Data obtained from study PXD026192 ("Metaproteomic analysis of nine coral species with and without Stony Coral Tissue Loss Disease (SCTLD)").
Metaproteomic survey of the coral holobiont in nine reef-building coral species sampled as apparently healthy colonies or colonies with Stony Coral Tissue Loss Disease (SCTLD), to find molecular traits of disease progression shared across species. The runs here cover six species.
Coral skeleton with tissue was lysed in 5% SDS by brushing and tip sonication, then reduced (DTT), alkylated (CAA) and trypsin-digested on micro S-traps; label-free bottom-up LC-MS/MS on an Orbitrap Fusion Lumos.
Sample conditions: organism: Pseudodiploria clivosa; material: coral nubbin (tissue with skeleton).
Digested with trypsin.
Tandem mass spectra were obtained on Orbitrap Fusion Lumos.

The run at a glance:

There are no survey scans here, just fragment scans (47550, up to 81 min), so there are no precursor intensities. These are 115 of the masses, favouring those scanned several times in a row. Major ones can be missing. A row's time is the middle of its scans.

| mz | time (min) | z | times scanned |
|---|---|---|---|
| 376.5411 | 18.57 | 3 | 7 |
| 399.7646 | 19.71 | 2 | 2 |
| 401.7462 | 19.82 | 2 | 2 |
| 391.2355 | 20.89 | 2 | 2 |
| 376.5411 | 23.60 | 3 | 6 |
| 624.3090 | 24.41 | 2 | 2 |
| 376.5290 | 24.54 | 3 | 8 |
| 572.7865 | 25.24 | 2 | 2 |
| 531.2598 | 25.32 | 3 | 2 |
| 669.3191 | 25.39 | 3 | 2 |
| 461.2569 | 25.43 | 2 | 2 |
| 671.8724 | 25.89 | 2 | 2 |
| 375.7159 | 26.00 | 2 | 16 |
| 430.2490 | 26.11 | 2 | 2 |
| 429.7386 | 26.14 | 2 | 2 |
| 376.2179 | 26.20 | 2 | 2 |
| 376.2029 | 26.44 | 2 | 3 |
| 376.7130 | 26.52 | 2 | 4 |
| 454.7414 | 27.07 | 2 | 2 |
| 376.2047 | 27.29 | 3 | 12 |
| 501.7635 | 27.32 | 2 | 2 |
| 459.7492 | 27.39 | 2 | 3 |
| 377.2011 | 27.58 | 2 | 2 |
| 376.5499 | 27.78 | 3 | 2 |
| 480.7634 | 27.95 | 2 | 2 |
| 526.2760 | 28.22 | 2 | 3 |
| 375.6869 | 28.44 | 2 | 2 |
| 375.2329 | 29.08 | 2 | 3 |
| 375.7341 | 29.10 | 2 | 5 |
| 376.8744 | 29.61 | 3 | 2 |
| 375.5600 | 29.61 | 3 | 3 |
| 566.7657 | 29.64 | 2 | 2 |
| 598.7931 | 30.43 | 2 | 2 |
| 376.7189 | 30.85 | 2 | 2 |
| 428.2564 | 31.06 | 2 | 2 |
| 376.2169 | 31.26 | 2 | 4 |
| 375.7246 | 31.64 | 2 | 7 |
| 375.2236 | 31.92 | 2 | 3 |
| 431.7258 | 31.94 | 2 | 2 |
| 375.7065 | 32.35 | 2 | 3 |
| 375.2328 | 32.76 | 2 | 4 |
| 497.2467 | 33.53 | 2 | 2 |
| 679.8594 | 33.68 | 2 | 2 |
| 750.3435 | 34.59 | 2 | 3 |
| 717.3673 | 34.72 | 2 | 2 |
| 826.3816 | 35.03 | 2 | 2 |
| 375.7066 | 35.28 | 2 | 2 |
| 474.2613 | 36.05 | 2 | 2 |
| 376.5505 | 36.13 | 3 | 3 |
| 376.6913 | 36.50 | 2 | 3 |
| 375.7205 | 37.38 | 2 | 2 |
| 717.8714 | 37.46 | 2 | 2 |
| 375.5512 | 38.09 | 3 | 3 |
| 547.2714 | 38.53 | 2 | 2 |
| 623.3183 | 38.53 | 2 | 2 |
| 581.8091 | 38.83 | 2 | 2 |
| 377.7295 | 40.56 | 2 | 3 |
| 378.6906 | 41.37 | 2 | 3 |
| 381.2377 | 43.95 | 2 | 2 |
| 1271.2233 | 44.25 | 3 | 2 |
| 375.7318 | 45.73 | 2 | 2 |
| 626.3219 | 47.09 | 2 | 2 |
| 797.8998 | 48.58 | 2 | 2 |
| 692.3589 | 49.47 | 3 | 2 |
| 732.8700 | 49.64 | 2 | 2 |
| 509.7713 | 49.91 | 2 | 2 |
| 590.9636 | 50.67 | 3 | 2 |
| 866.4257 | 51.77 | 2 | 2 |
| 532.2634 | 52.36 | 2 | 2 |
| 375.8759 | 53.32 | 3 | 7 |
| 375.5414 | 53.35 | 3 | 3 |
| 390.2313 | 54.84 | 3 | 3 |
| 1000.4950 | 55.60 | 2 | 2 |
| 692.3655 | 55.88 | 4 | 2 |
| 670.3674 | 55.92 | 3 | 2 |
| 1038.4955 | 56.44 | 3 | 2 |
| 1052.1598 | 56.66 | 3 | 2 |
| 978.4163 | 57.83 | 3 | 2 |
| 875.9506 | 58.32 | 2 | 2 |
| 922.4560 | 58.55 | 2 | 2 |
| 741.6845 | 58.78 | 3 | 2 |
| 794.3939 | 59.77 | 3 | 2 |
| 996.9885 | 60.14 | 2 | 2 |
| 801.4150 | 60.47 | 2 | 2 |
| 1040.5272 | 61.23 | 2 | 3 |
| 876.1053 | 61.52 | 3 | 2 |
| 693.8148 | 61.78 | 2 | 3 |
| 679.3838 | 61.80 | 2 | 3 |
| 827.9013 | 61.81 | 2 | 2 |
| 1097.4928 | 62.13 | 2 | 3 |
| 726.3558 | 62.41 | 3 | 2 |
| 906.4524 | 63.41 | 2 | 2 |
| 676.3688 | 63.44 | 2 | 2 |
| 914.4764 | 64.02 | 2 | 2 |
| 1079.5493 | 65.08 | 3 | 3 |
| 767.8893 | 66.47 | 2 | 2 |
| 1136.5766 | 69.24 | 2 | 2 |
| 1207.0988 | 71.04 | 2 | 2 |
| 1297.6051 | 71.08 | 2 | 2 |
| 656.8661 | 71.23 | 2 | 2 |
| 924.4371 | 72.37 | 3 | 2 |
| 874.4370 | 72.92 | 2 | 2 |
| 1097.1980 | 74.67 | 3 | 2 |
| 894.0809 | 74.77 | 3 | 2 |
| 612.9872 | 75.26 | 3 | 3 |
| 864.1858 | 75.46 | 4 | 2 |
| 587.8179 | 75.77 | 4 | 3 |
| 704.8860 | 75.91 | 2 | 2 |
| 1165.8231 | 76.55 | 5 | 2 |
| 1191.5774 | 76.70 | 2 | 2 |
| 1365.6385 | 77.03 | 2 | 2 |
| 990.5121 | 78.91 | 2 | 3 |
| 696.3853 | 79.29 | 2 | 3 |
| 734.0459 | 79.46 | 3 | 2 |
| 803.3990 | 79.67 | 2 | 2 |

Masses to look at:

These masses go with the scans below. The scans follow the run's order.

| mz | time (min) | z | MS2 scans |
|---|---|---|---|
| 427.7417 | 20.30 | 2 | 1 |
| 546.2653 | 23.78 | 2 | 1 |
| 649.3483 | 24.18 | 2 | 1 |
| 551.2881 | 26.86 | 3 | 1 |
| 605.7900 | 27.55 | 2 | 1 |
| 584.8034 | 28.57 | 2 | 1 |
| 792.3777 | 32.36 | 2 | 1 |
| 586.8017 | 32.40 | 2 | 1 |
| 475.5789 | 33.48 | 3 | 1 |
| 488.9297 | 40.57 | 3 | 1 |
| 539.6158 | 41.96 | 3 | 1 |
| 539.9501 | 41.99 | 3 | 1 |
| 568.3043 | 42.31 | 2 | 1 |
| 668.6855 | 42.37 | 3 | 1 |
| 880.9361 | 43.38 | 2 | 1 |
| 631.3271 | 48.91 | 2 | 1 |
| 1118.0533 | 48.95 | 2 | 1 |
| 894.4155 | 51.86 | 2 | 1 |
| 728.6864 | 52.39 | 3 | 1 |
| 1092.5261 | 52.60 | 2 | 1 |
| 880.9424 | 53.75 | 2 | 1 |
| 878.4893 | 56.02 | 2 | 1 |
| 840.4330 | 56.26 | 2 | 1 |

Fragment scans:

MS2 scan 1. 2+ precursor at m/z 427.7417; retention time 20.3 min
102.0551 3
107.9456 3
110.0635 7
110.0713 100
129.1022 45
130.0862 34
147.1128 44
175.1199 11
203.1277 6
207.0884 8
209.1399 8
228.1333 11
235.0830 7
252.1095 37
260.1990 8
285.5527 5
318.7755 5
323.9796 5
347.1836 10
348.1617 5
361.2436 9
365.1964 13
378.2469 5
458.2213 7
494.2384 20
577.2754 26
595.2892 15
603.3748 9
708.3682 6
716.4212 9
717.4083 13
Candidate: HNLETLK
ID confidence: 99%
Assigned peaks: E immonium at 102.0551, H immonium at 110.0713, y1-H2O at 129.1022, y1-NH3 at 130.0862, y1 at 147.1128, internal NL at 228.1333, b2-NH3 at 235.0830, b2 at 252.1095, y2 at 260.1990, b3-H2O at 347.1836, b3-NH3 at 348.1617, y3 at 361.2436, b3 at 365.1964, b4 at 494.2384, b5-H2O at 577.2754, b5 at 595.2892, y5 at 603.3748, b6 at 708.3682, y6 at 717.4083

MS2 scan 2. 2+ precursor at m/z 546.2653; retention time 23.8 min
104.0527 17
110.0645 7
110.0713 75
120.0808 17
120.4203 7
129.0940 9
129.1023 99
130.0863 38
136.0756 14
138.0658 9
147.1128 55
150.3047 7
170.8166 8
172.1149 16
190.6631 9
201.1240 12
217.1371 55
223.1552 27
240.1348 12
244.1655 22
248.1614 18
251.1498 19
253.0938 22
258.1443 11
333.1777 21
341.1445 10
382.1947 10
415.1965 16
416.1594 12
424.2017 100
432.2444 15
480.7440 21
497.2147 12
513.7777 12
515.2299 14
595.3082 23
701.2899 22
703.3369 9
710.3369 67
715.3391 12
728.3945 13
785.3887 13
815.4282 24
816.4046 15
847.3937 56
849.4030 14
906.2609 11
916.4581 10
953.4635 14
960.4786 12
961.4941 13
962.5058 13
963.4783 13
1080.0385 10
Candidate: MLHDYIGDK
ID confidence: 95%
Assigned peaks: M immonium at 104.0527, H immonium at 110.0713, y1-H2O at 129.1023, y1-NH3 at 130.0863, Y immonium at 136.0756, y1 at 147.1128, a2 at 217.1371, internal LH-CO at 223.1552, internal LH at 251.1498, internal HD at 253.0938, b3 at 382.1947, y7-H2O++ at 415.1965, internal HDY at 416.1594, y7++ at 424.2017, y4 at 432.2444, y8++ at 480.7440, b4 at 497.2147, y5 at 595.3082, y6 at 710.3369, y7 at 847.3937, y8 at 960.4786

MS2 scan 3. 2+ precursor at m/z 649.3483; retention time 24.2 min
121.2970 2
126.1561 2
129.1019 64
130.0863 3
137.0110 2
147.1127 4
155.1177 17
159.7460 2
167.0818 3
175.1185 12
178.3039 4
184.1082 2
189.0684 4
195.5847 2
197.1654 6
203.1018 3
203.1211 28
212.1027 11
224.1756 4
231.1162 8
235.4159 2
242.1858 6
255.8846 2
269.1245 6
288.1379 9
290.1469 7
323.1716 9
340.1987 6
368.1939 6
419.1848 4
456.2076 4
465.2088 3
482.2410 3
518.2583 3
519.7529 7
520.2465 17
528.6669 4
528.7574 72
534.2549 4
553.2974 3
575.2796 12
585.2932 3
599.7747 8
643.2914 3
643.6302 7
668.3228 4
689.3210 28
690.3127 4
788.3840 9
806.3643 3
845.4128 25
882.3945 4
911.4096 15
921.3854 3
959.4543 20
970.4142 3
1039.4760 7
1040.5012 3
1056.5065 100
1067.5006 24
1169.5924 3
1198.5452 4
Candidate: KIPNGVNGVEDR
ID confidence: 99%
Assigned peaks: y1 at 175.1185, internal PN-CO at 184.1082, internal PN at 212.1027, b2-H2O at 224.1756, b2 at 242.1858, internal PNG at 269.1245, y2 at 290.1469, internal PNGV at 368.1939, y3 at 419.1848, y4 at 518.2583, y10-H2O++ at 519.7529, y10-NH3++ at 520.2465, y10++ at 528.7574, y5 at 575.2796, y11++ at 585.2932, y6 at 689.3210, y7 at 788.3840, y8 at 845.4128, y9 at 959.4543, y10-NH3 at 1039.4760, y10 at 1056.5065, y11 at 1169.5924

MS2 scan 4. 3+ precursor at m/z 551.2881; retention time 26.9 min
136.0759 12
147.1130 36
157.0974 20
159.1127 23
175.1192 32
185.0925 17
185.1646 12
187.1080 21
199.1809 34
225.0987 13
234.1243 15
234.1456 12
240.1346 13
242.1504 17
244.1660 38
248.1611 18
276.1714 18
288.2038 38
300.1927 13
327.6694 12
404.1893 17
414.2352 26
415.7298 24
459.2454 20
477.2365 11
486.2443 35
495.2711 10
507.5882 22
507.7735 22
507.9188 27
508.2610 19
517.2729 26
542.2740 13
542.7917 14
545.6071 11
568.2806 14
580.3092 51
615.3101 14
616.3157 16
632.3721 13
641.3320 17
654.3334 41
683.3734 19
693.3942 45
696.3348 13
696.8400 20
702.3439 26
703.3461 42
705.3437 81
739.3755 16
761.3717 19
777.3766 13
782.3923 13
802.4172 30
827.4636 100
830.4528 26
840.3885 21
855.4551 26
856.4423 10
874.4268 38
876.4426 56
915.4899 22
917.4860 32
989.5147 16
Candidate: unknown

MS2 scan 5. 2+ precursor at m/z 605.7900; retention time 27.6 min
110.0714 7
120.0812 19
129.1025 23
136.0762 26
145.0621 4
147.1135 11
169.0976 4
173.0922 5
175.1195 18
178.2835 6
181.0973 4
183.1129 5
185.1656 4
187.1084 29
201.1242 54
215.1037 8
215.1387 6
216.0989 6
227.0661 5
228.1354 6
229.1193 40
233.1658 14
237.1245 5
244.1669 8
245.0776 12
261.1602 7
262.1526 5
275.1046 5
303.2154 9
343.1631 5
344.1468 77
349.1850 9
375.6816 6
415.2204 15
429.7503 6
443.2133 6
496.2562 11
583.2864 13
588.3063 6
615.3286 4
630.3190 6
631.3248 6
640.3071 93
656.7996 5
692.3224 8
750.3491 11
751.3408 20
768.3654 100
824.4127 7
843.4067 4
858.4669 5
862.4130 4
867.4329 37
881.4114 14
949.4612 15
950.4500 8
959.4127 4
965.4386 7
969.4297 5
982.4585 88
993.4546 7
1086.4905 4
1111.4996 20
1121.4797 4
Candidate: VEDVQGSFSSR
ID confidence: 99%
Assigned peaks: F immonium at 120.0812, internal GS at 145.0621, y1 at 175.1195, internal DV-CO at 187.1084, a2 at 201.1242, internal DV at 215.1037, internal ED-H2O at 227.0661, internal VQ at 228.1354, b2 at 229.1193, internal ED at 245.0776, y2 at 262.1526, internal DVQ at 343.1631, b3 at 344.1468, y3 at 349.1850, y7-H2O++ at 375.6816, a4 at 415.2204, b4 at 443.2133, y4 at 496.2562, y5 at 583.2864, y6 at 640.3071, y7-H2O at 750.3491, y7-NH3 at 751.3408, y7 at 768.3654, y8 at 867.4329, y9-NH3 at 965.4386, y9 at 982.4585, y10 at 1111.4996

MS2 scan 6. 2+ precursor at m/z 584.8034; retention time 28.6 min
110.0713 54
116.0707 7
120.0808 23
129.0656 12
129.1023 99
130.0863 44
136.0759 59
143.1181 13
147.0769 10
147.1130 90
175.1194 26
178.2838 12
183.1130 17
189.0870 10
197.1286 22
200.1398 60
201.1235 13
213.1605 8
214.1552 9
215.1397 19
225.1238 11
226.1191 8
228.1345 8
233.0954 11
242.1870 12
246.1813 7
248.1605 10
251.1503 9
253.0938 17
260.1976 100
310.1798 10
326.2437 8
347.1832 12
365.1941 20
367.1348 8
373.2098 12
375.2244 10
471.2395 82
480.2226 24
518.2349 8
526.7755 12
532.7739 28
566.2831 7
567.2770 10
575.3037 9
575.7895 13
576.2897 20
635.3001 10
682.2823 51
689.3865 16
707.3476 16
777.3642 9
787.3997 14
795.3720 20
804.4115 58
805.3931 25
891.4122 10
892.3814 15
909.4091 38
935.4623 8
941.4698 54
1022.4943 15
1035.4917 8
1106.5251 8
Candidate: NLHDNLSDLK
ID confidence: 99%
Assigned peaks: H immonium at 110.0713, y1-H2O at 129.1023, y1-NH3 at 130.0863, y1 at 147.1130, internal LS-H2O at 183.1130, a2 at 200.1398, internal LS at 201.1235, b2 at 228.1345, y2-H2O at 242.1870, internal LH at 251.1503, internal HD at 253.0938, y2 at 260.1976, b3-H2O at 347.1832, b3 at 365.1941, internal HDN at 367.1348, y3 at 375.2244, y8++ at 471.2395, b4 at 480.2226, precursor-NH3++ at 576.2897, y6 at 689.3865, b6 at 707.3476, y7 at 804.4115, b8-NH3 at 892.3814, b8 at 909.4091, y8 at 941.4698, b9 at 1022.4943

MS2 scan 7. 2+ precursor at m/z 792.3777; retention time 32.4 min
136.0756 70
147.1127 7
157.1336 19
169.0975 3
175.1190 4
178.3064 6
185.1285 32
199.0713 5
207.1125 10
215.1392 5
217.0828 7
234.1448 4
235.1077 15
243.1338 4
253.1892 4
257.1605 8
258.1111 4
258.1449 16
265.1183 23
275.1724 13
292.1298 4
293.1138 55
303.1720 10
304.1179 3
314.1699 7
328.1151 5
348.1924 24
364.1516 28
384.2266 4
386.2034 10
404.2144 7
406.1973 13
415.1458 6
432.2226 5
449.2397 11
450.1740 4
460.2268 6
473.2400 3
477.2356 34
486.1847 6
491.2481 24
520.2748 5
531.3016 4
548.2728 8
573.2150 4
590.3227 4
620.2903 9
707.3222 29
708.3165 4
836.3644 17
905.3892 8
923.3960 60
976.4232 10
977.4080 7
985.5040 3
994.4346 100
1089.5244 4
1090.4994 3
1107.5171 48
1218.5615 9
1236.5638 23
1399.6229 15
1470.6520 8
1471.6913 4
Candidate: IAYEIASESESEQK
ID confidence: 99%
Assigned peaks: Y immonium at 136.0756, y1 at 147.1127, a2 at 157.1336, b2 at 185.1285, internal SE-H2O at 199.0713, internal AY-CO at 207.1125, internal EI-CO at 215.1392, internal SE at 217.0828, internal AY at 235.1077, internal EI at 243.1338, y2-H2O at 257.1605, internal EQ at 258.1111, y2-NH3 at 258.1449, internal YE-CO at 265.1183, y2 at 275.1724, internal YE at 293.1138, internal EIA at 314.1699, b3 at 348.1924, internal AYE at 364.1516, y3-H2O at 386.2034, y3 at 404.2144, internal YEI at 406.1973, a4 at 449.2397, y4-H2O at 473.2400, b4 at 477.2356, y4 at 491.2481, b5 at 590.3227, y5 at 620.2903, y6 at 707.3222, y7 at 836.3644, y8-H2O at 905.3892, y8 at 923.3960, y9-H2O at 976.4232, y9-NH3 at 977.4080, y9 at 994.4346, y10-NH3 at 1090.4994, y10 at 1107.5171, y11-H2O at 1218.5615, y11 at 1236.5638, y12 at 1399.6229, y13 at 1470.6520

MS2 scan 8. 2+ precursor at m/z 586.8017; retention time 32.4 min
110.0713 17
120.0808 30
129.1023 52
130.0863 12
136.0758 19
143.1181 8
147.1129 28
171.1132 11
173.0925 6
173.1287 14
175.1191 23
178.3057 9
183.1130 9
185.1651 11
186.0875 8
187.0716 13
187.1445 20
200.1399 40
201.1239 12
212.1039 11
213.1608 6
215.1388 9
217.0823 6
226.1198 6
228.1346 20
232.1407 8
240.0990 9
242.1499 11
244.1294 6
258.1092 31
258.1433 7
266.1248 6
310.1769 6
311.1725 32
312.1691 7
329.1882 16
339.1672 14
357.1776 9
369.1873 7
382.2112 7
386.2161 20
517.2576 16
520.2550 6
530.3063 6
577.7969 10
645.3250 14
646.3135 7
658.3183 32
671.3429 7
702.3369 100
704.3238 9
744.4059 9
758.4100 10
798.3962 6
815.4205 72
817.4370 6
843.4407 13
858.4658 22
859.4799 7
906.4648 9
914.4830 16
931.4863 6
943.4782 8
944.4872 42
Candidate: EGAVLGQMGPGR picked at isotope +1
ID confidence: 99%
Assigned peaks: y1 at 175.1191, b2 at 187.0716, internal GPG at 212.1039, internal GAV at 228.1346, y2 at 232.1407, b3-H2O at 240.0990, b3 at 258.1092, y3-NH3 at 312.1691, b4-H2O at 339.1672, b4 at 357.1776, y4-NH3 at 369.1873, y4 at 386.2161, y5 at 517.2576, y7 at 702.3369, y8-NH3 at 798.3962, y8 at 815.4205, y9 at 914.4830

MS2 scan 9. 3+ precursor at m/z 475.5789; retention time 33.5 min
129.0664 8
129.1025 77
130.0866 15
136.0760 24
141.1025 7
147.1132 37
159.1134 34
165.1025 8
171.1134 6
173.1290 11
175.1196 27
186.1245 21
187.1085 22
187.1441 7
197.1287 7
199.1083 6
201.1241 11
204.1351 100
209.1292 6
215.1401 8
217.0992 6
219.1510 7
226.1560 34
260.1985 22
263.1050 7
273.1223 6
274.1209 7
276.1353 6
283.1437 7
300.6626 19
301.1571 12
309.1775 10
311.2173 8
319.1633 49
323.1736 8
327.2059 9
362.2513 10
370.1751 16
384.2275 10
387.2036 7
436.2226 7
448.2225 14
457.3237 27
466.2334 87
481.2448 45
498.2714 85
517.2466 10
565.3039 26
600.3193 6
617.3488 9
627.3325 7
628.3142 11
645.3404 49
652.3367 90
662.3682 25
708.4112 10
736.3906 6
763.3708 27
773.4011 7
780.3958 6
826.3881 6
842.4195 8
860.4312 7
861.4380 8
Candidate: KPTGNFQSVFDGK
ID confidence: 99%
Assigned peaks: y1-H2O at 129.1025, y1-NH3 at 130.0866, y1 at 147.1132, internal PT-CO at 171.1134, y2-H2O at 186.1245, y2-NH3 at 187.1085, internal PT at 199.1083, y2 at 204.1351, b2-NH3 at 209.1292, b2 at 226.1560, internal FD at 263.1050, internal TGN at 273.1223, internal FQ at 276.1353, y3 at 319.1633, b6++ at 323.1736, b3 at 327.2059, internal PTGN at 370.1751, b4 at 384.2275, b7++ at 387.2036, y4-H2O at 448.2225, y4 at 466.2334, b5-NH3 at 481.2448, b5 at 498.2714, internal PTGNF at 517.2466, y5 at 565.3039, a6 at 617.3488, b6-H2O at 627.3325, b6-NH3 at 628.3142, b6 at 645.3404, y6 at 652.3367, y7-NH3 at 763.3708, b7 at 773.4011, y7 at 780.3958, b8-H2O at 842.4195, b8 at 860.4312

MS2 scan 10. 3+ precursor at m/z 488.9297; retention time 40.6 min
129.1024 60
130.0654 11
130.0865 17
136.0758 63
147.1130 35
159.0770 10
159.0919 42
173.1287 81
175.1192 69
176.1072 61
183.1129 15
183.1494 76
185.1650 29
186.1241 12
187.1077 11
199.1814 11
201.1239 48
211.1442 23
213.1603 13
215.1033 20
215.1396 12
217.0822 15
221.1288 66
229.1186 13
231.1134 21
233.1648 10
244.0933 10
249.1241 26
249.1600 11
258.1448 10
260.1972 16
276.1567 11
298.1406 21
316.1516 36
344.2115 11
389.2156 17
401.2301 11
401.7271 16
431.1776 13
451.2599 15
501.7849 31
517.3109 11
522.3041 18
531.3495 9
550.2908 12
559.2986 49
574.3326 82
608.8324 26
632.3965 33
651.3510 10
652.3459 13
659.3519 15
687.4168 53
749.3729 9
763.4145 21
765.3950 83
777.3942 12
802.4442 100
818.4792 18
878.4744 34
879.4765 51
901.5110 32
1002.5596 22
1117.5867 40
Candidate: FTVDTVDIGKVDR
ID confidence: 99%
Assigned peaks: y1 at 175.1192, a2 at 221.1288, b2-H2O at 231.1134, b2 at 249.1241, internal TVD-H2O at 298.1406, internal TVD at 316.1516, y6++ at 344.2115, y3 at 389.2156, y7++ at 401.7271, internal DTVD at 431.1776, y8++ at 451.2599, y9++ at 501.7849, y4 at 517.3109, y10-H2O++ at 550.2908, y10++ at 559.2986, y5 at 574.3326, y11++ at 608.8324, y12++ at 659.3519, y6 at 687.4168, y7 at 802.4442, y8 at 901.5110, y9 at 1002.5596, y10 at 1117.5867

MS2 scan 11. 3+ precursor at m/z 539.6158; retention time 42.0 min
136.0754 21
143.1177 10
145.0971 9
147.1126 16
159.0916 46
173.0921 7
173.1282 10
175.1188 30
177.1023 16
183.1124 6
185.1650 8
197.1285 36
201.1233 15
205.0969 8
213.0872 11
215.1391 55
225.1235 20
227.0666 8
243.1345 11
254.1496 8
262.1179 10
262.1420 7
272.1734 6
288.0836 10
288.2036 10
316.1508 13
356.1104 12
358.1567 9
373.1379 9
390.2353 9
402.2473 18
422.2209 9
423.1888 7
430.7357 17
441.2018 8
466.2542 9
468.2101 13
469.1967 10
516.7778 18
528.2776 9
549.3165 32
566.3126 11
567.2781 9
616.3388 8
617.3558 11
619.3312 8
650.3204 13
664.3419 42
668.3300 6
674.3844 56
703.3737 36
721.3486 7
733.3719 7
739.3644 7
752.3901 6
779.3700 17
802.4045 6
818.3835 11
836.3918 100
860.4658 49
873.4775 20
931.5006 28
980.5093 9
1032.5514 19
Candidate: QDEIVTAWGNLKDK
ID confidence: 99%
Assigned peaks: y1 at 147.1126, W immonium at 159.0916, b2-NH3 at 227.0666, y2 at 262.1420, b3-NH3 at 356.1104, b3 at 373.1379, y3 at 390.2353, y7-NH3++ at 422.2209, y7++ at 430.7357, y8++ at 466.2542, b4-H2O at 468.2101, b4-NH3 at 469.1967, y9++ at 516.7778, y10++ at 566.3126, b5-H2O at 567.2781, b6-H2O at 668.3300, y6 at 674.3844, b7-H2O at 739.3644, y7 at 860.4658, y8 at 931.5006, y9 at 1032.5514

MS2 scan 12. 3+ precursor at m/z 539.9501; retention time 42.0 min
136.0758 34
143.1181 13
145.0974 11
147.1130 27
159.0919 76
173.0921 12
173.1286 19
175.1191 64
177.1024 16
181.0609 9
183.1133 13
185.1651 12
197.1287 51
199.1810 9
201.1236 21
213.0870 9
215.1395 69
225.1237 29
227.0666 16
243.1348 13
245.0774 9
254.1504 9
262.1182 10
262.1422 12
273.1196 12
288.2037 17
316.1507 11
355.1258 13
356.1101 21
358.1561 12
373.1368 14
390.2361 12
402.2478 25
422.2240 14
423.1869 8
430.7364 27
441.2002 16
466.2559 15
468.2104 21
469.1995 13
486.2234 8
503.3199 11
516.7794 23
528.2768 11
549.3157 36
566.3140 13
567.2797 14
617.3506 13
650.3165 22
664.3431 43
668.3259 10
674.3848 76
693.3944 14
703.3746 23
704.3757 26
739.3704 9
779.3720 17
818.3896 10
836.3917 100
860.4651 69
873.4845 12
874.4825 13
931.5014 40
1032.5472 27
Candidate: QDEIVTAWGNLKDK picked at isotope +1
ID confidence: 99%
Assigned peaks: internal TA-CO at 145.0974, y1 at 147.1130, W immonium at 159.0919, internal TA at 173.0921, internal VT-CO at 173.1286, internal VT-H2O at 183.1133, internal VT at 201.1236, internal EI-CO at 215.1395, internal EI-H2O at 225.1237, b2-NH3 at 227.0666, internal EI at 243.1348, internal DE at 245.0774, y2 at 262.1422, b3-H2O at 355.1258, b3-NH3 at 356.1101, b3 at 373.1368, y3 at 390.2361, y7-NH3++ at 422.2240, y7++ at 430.7364, y8++ at 466.2559, b4-H2O at 468.2104, b4-NH3 at 469.1995, b4 at 486.2234, y4 at 503.3199, y9++ at 516.7794, y10++ at 566.3140, b5-H2O at 567.2797, b6-H2O at 668.3259, y6 at 674.3848, b7-H2O at 739.3704, y7 at 860.4651, y8 at 931.5014, y9 at 1032.5472

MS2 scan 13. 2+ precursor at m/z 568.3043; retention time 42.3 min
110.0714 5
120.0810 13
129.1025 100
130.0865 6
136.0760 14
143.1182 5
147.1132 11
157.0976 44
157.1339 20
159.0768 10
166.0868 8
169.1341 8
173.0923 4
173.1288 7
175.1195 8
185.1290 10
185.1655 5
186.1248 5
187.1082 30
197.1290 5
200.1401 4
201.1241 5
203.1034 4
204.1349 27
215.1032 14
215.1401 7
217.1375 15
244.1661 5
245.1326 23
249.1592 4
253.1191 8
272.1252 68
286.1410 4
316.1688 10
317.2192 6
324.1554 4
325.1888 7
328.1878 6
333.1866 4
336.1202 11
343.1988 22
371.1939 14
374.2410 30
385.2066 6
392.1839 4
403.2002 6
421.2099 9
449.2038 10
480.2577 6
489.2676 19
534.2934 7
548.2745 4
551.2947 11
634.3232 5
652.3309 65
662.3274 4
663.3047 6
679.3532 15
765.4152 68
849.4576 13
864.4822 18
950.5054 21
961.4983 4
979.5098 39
Candidate: GVN(+0.98)VIYDGIGK
ID confidence: 99%
Assigned peaks: a2 at 129.1025, y1-NH3 at 130.0865, Y immonium at 136.0760, y1 at 147.1132, b2 at 157.0976, y2-H2O at 186.1248, y2-NH3 at 187.1082, y2 at 204.1349, internal VN(+0.98) at 215.1032, b3 at 272.1252, internal DGI at 286.1410, y3 at 317.2192, internal N(+0.98)VI at 328.1878, internal YDG at 336.1202, a4 at 343.1988, b4 at 371.1939, y4 at 374.2410, internal IYD at 392.1839, internal IYDG at 449.2038, y5 at 489.2676, y6-H2O at 634.3232, y6 at 652.3309, y7 at 765.4152, y8 at 864.4822, y9-H2O at 961.4983, y9 at 979.5098

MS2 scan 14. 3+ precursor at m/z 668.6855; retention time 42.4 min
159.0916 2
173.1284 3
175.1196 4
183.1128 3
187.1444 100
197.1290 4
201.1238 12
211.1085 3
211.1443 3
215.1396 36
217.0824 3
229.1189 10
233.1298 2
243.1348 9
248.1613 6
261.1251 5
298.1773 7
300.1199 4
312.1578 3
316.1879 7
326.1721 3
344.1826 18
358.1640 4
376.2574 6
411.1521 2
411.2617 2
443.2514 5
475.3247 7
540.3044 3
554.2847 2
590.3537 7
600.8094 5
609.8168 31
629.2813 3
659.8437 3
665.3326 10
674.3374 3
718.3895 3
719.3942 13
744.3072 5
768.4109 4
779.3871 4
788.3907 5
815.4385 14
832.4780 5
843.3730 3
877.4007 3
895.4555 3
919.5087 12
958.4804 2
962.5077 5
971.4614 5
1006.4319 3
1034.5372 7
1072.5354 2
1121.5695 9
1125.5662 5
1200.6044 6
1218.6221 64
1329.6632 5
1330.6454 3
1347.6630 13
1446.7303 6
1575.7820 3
Candidate: TITLEVEPSDSIEN(+0.98)VKTK
ID confidence: 99%
Assigned peaks: internal SI-CO at 173.1284, internal SI-H2O at 183.1128, a2 at 187.1444, b2-H2O at 197.1290, internal SI at 201.1238, internal EV-H2O at 211.1085, b2 at 215.1396, internal EV at 229.1189, internal LE at 243.1348, y2 at 248.1613, b3-H2O at 298.1773, internal PSD at 300.1199, b3 at 316.1879, internal VEP at 326.1721, internal TLE at 344.1826, internal EVE at 358.1640, y3 at 376.2574, b4-H2O at 411.2617, internal TLEV at 443.2514, y4 at 475.3247, b5-H2O at 540.3044, y5 at 590.3537, y11-H2O++ at 600.8094, y11++ at 609.8168, internal PSDSIE at 629.2813, y12-H2O++ at 665.3326, y12++ at 674.3374, y6 at 719.3942, b7-H2O at 768.4109, y14-H2O++ at 779.3871, y14++ at 788.3907, y7 at 832.4780, y16++ at 895.4555, y8 at 919.5087, y9 at 1034.5372, y10 at 1121.5695, y11-H2O at 1200.6044, y11 at 1218.6221, y12-H2O at 1329.6632, y12-NH3 at 1330.6454, y12 at 1347.6630, y13 at 1446.7303, y14 at 1575.7820

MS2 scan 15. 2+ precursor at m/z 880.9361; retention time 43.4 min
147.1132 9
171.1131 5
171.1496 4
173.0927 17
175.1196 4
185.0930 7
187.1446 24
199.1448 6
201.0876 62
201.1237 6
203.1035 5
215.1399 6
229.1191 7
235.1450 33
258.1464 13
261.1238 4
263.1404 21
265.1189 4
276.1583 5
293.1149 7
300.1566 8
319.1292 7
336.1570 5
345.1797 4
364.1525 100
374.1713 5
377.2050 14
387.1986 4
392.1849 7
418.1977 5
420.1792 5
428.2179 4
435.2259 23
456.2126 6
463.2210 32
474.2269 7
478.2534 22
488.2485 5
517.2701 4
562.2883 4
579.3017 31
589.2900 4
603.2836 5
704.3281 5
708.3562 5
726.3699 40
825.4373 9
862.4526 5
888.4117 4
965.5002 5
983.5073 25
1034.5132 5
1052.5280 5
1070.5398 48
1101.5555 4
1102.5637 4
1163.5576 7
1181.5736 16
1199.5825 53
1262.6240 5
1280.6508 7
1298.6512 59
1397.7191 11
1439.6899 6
Candidate: AEYVVESTGVFTTTEK
ID confidence: 99%
Assigned peaks: y1 at 147.1132, internal VV-CO at 171.1496, a2 at 173.0927, internal TT-H2O at 185.0930, internal VV at 199.1448, b2 at 201.0876, internal VE-CO at 201.1237, internal TT at 203.1035, internal VE at 229.1191, internal YV-CO at 235.1450, y2-H2O at 258.1464, internal YV at 263.1404, internal EY-CO at 265.1189, y2 at 276.1583, internal EY at 293.1149, a3 at 336.1570, internal STGV at 345.1797, b3 at 364.1525, internal EYV-H2O at 374.1713, y3 at 377.2050, internal EYV at 392.1849, a4 at 435.2259, b4 at 463.2210, y4 at 478.2534, b5 at 562.2883, y5 at 579.3017, y6-H2O at 708.3562, y6 at 726.3699, y7 at 825.4373, y9-H2O at 965.5002, y9 at 983.5073, y10-H2O at 1052.5280, y10 at 1070.5398, y11-H2O at 1181.5736, y11 at 1199.5825, y12-H2O at 1280.6508, y12 at 1298.6512, y13 at 1397.7191

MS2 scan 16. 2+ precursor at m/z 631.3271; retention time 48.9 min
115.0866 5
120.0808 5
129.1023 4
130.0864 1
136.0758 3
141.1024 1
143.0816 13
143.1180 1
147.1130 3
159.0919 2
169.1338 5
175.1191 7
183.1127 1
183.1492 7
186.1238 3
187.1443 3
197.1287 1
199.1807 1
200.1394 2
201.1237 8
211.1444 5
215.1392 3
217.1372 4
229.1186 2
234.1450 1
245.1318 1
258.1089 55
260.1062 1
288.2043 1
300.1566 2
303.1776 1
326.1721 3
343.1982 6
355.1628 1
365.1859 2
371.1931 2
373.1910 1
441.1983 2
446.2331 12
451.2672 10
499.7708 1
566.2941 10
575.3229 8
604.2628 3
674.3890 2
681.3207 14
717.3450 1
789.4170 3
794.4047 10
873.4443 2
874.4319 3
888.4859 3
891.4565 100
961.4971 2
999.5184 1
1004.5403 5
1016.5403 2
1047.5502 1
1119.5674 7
Candidate: AADLPIDDYIR
ID confidence: 99%
Assigned peaks: a2 at 115.0866, Y immonium at 136.0758, b2 at 143.0816, y1 at 175.1191, internal LP-CO at 183.1492, internal DL-CO at 201.1237, internal LP at 211.1444, internal DL at 229.1186, b3 at 258.1089, y2 at 288.2043, internal ADL at 300.1566, internal DLP at 326.1721, a4 at 343.1982, b4 at 371.1931, internal PIDD at 441.1983, y7++ at 446.2331, y3 at 451.2672, y4 at 566.2941, internal PIDDY at 604.2628, y5 at 681.3207, internal PIDDYI at 717.3450, y6 at 794.4047, y7-H2O at 873.4443, y7-NH3 at 874.4319, y7 at 891.4565, y8 at 1004.5403, y9 at 1119.5674

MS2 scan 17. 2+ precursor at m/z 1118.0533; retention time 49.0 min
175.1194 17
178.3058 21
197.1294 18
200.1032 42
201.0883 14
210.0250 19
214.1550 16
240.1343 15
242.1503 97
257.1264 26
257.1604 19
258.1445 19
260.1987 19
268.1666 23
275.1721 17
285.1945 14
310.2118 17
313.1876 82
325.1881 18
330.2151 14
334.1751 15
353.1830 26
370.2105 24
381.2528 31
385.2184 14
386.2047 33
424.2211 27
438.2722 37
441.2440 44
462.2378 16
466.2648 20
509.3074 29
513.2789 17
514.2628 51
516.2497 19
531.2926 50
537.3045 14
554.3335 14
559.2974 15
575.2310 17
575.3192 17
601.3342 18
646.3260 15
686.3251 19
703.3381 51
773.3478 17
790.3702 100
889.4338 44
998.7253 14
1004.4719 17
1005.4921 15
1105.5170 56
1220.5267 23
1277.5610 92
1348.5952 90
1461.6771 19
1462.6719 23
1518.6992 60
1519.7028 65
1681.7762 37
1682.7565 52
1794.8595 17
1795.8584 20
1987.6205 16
Candidate: AGIAQLYGIAGDTN(+0.98)VSGDQQQK
ID confidence: 99%
Assigned peaks: internal AQ at 200.1032, a3 at 214.1550, b3 at 242.1503, internal QQ at 257.1264, y2-H2O at 257.1604, y2-NH3 at 258.1445, y2 at 275.1721, a4 at 285.1945, b4 at 313.1876, internal LYG at 334.1751, internal GIAQ at 370.2105, y3-H2O at 385.2184, y3-NH3 at 386.2047, b5-NH3 at 424.2211, b5 at 441.2440, internal QLYG at 462.2378, y4-H2O at 513.2789, y4-NH3 at 514.2628, y4 at 531.2926, b6-NH3 at 537.3045, b6 at 554.3335, y5 at 646.3260, y6 at 703.3381, y7-NH3 at 773.3478, y7 at 790.3702, y8 at 889.4338, y9 at 1004.4719, y10 at 1105.5170, y11 at 1220.5267, y12 at 1277.5610, y13 at 1348.5952, y14 at 1461.6771, y14 M+1 at 1462.6719, y15 at 1518.6992, y15 M+1 at 1519.7028, y16 at 1681.7762, y17 at 1794.8595, y17 M+1 at 1795.8584

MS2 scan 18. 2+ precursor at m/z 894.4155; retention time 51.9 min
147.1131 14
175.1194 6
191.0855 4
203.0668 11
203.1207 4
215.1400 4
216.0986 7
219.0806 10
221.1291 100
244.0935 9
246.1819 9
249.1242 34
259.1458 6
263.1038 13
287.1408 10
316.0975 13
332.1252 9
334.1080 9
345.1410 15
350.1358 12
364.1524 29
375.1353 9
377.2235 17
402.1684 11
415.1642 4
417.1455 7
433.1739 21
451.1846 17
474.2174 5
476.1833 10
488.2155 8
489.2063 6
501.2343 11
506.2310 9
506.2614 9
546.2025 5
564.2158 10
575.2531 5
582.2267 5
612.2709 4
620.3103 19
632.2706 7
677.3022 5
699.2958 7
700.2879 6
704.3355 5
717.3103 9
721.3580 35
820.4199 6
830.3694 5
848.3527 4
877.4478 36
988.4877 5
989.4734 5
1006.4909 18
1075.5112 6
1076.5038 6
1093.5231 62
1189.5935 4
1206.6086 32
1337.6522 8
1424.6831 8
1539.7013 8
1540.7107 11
Candidate: TFDSMLSEGVTNEMVK
ID confidence: 99%
Assigned peaks: y1 at 147.1131, internal SM-CO at 191.0855, internal DS at 203.0668, internal TN at 216.0986, internal SM at 219.0806, a2 at 221.1291, internal NE at 244.0935, y2 at 246.1819, b2 at 249.1242, internal FD at 263.1038, internal DSM-H2O at 316.0975, internal FDS-H2O at 332.1252, internal DSM at 334.1080, internal TNE at 345.1410, internal FDS at 350.1358, b3 at 364.1524, internal NEM at 375.1353, y3 at 377.2235, b4-H2O at 433.1739, b4 at 451.1846, internal TNEM at 476.1833, y4 at 506.2614, b5-H2O at 564.2158, b5 at 582.2267, y5 at 620.3103, b6-H2O at 677.3022, y6-NH3 at 704.3355, y6 at 721.3580, y7 at 820.4199, y8 at 877.4478, y9-H2O at 988.4877, y9-NH3 at 989.4734, y9 at 1006.4909, y10-H2O at 1075.5112, y10-NH3 at 1076.5038, y10 at 1093.5231, y11 at 1206.6086, y12 at 1337.6522, y13 at 1424.6831, y14 at 1539.7013, y14 M+1 at 1540.7107

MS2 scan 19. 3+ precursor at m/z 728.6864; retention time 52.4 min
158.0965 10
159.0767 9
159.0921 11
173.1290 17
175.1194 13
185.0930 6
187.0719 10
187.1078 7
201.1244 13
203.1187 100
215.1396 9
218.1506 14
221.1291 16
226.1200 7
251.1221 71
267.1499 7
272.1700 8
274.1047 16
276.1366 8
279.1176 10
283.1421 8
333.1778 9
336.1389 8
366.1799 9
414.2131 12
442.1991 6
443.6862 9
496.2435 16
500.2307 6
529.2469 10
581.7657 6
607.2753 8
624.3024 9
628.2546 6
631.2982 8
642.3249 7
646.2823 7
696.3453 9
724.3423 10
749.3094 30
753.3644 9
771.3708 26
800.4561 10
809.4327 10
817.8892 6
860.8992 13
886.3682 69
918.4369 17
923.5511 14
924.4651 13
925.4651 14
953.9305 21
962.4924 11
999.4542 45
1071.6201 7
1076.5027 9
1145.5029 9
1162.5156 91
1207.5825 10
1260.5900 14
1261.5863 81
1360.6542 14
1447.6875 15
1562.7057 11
Candidate: GPQLYHLDPSGTFFQYDAK
ID confidence: 99%
Assigned peaks: y2-NH3 at 201.1244, y2 at 218.1506, b3 at 283.1421, y3 at 333.1778, y4 at 496.2435, y5-NH3 at 607.2753, y5 at 624.3024, b6 at 696.3453, y6-H2O at 753.3644, y6 at 771.3708, b7 at 809.4327, y7 at 918.4369, b8 at 924.4651, b8 M+1 at 925.4651, y9 at 1076.5027, y11 at 1260.5900

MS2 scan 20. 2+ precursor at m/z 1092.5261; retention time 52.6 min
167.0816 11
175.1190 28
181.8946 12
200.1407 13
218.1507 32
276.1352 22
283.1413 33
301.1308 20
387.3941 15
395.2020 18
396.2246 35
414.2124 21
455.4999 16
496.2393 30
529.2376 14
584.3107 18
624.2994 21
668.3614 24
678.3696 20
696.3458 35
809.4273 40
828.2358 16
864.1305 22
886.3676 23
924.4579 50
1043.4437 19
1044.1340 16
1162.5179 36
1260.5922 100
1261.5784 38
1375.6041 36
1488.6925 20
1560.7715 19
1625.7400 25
Same neutral mass as scan 19, in a different charge state and at about the same time. Recurring here: that scan's b3, b6, b7, b8, y2, y4, y5 and y11.
Candidate: GPQLYHLDPSGTFFQYDAK
ID confidence: 99%
Assigned peaks: y2-H2O at 200.1407, y2 at 218.1507, internal FQ at 276.1352, b3 at 283.1413, internal YH at 301.1308, b4 at 396.2246, internal LYH at 414.2124, y4 at 496.2393, internal YHLD at 529.2376, y5 at 624.2994, b6 at 696.3458, b7 at 809.4273, b8 at 924.4579, y11 at 1260.5922, y12 at 1375.6041, y13 at 1488.6925, b14 at 1560.7715, y14 at 1625.7400

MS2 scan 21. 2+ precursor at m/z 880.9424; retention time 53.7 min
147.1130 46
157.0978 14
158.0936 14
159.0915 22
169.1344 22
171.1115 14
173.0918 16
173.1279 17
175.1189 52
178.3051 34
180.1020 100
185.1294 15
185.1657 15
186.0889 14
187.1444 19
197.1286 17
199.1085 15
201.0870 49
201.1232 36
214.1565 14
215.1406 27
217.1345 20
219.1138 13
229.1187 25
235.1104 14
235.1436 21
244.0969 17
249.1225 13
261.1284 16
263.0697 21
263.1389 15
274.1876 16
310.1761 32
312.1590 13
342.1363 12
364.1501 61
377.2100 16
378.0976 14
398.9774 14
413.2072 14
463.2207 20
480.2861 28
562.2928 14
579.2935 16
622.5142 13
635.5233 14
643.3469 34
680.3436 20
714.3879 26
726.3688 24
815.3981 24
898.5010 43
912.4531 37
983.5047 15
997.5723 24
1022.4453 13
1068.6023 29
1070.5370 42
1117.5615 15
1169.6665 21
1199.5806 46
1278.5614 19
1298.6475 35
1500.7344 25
The same precursor as scan 15, but 10 min later. Recurring here: that scan's b5, y1, y5, y6, y9, y10, y11 and y12.
Candidate: AEYVVESTGVFTTTEK
ID confidence: 90%
Assigned peaks: y1 at 147.1130, a2 at 173.0918, b2 at 201.0870, b3 at 364.1501, b4 at 463.2207, b5 at 562.2928, y5 at 579.2935, y6 at 726.3688, y9 at 983.5047, y10 at 1070.5370, y11 at 1199.5806, y12 at 1298.6475

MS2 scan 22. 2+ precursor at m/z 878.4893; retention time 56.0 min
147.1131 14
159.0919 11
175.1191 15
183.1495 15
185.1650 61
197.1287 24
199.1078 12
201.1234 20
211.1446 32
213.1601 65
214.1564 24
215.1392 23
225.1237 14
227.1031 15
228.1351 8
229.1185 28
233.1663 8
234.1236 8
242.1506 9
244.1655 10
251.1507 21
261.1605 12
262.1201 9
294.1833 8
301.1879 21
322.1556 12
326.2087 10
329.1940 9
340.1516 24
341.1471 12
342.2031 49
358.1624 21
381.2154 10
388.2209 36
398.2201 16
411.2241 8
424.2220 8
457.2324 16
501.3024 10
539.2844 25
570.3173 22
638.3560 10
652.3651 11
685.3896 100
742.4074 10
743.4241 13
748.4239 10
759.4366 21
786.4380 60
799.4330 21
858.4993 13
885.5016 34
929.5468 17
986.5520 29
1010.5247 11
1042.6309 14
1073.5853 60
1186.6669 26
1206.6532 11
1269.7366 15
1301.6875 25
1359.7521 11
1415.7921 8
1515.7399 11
Candidate: IVELDLSTVTPSLSGPK
ID confidence: 99%
Assigned peaks: y1 at 147.1131, a2 at 185.1650, internal TP at 199.1078, internal LS at 201.1234, b2 at 213.1601, internal VE at 229.1185, y2 at 244.1655, y3 at 301.1879, internal ELD-H2O at 340.1516, b3 at 342.2031, internal ELD at 358.1624, y4 at 388.2209, internal VELD at 457.2324, y5 at 501.3024, internal PSLSGP at 539.2844, b5 at 570.3173, y7 at 685.3896, y8 at 786.4380, y9 at 885.5016, y10 at 986.5520, y11 at 1073.5853, y12 at 1186.6669, y13 at 1301.6875

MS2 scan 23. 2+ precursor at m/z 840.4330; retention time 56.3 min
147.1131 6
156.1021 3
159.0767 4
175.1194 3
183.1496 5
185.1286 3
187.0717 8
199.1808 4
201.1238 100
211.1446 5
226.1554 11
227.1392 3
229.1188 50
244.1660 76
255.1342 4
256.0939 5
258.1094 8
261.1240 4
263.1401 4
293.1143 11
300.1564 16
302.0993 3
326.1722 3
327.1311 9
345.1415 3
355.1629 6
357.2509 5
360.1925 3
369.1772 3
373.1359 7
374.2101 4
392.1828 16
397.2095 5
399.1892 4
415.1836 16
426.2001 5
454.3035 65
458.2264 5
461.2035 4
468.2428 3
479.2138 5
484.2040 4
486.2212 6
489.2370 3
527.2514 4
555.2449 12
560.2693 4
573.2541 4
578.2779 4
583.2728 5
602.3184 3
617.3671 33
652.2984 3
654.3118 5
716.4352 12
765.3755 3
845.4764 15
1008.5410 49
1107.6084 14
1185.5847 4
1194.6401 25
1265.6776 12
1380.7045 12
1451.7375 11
Candidate: DIADASVYEVYPLPK
ID confidence: 99%
Assigned peaks: y1 at 147.1131, internal AS at 159.0767, internal PL-CO at 183.1496, internal IA at 185.1286, internal AD at 187.0717, a2 at 201.1238, internal PL at 211.1446, y2-H2O at 226.1554, y2-NH3 at 227.1392, b2 at 229.1188, y2 at 244.1660, internal ADA at 258.1094, internal YP at 261.1240, internal VY at 263.1401, internal YE at 293.1143, b3 at 300.1564, internal ADAS at 345.1415, y3 at 357.2509, internal VYP at 360.1925, internal YPL at 374.2101, internal VYE at 392.1828, b4 at 415.1836, y4 at 454.3035, a5 at 458.2264, internal SVYE at 479.2138, b5 at 486.2212, internal EVYP at 489.2370, b6-H2O at 555.2449, b6 at 573.2541, y5 at 617.3671, b7-H2O at 654.3118, y6 at 716.4352, y7 at 845.4764, y8 at 1008.5410, y9 at 1107.6084, y10 at 1194.6401, y11 at 1265.6776, y12 at 1380.7045, y13 at 1451.7375

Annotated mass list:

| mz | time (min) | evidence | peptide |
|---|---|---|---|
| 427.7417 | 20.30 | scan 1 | HNLETLK |
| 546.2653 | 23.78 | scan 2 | MLHDYIGDK |
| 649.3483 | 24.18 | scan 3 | KIPNGVNGVEDR |
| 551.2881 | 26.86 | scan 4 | not assigned |
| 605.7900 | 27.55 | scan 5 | VEDVQGSFSSR |
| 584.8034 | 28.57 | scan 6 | NLHDNLSDLK |
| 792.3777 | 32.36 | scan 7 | IAYEIASESESEQK |
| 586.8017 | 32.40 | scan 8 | EGAVLGQMGPGR picked at isotope +1 |
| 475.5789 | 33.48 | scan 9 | KPTGNFQSVFDGK |
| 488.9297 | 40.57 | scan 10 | FTVDTVDIGKVDR |
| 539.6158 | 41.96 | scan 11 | QDEIVTAWGNLKDK |
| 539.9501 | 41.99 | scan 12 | QDEIVTAWGNLKDK picked at isotope +1 |
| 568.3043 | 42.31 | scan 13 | GVN(+0.98)VIYDGIGK |
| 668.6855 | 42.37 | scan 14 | TITLEVEPSDSIEN(+0.98)VKTK |
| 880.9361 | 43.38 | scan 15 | AEYVVESTGVFTTTEK |
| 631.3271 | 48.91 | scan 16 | AADLPIDDYIR |
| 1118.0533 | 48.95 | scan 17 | AGIAQLYGIAGDTN(+0.98)VSGDQQQK |
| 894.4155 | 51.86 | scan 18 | TFDSMLSEGVTNEMVK |
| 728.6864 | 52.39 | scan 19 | GPQLYHLDPSGTFFQYDAK |
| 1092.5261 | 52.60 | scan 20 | GPQLYHLDPSGTFFQYDAK |
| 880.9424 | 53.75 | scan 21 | AEYVVESTGVFTTTEK |
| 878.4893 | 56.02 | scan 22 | IVELDLSTVTPSLSGPK |
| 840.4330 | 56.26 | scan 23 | DIADASVYEVYPLPK |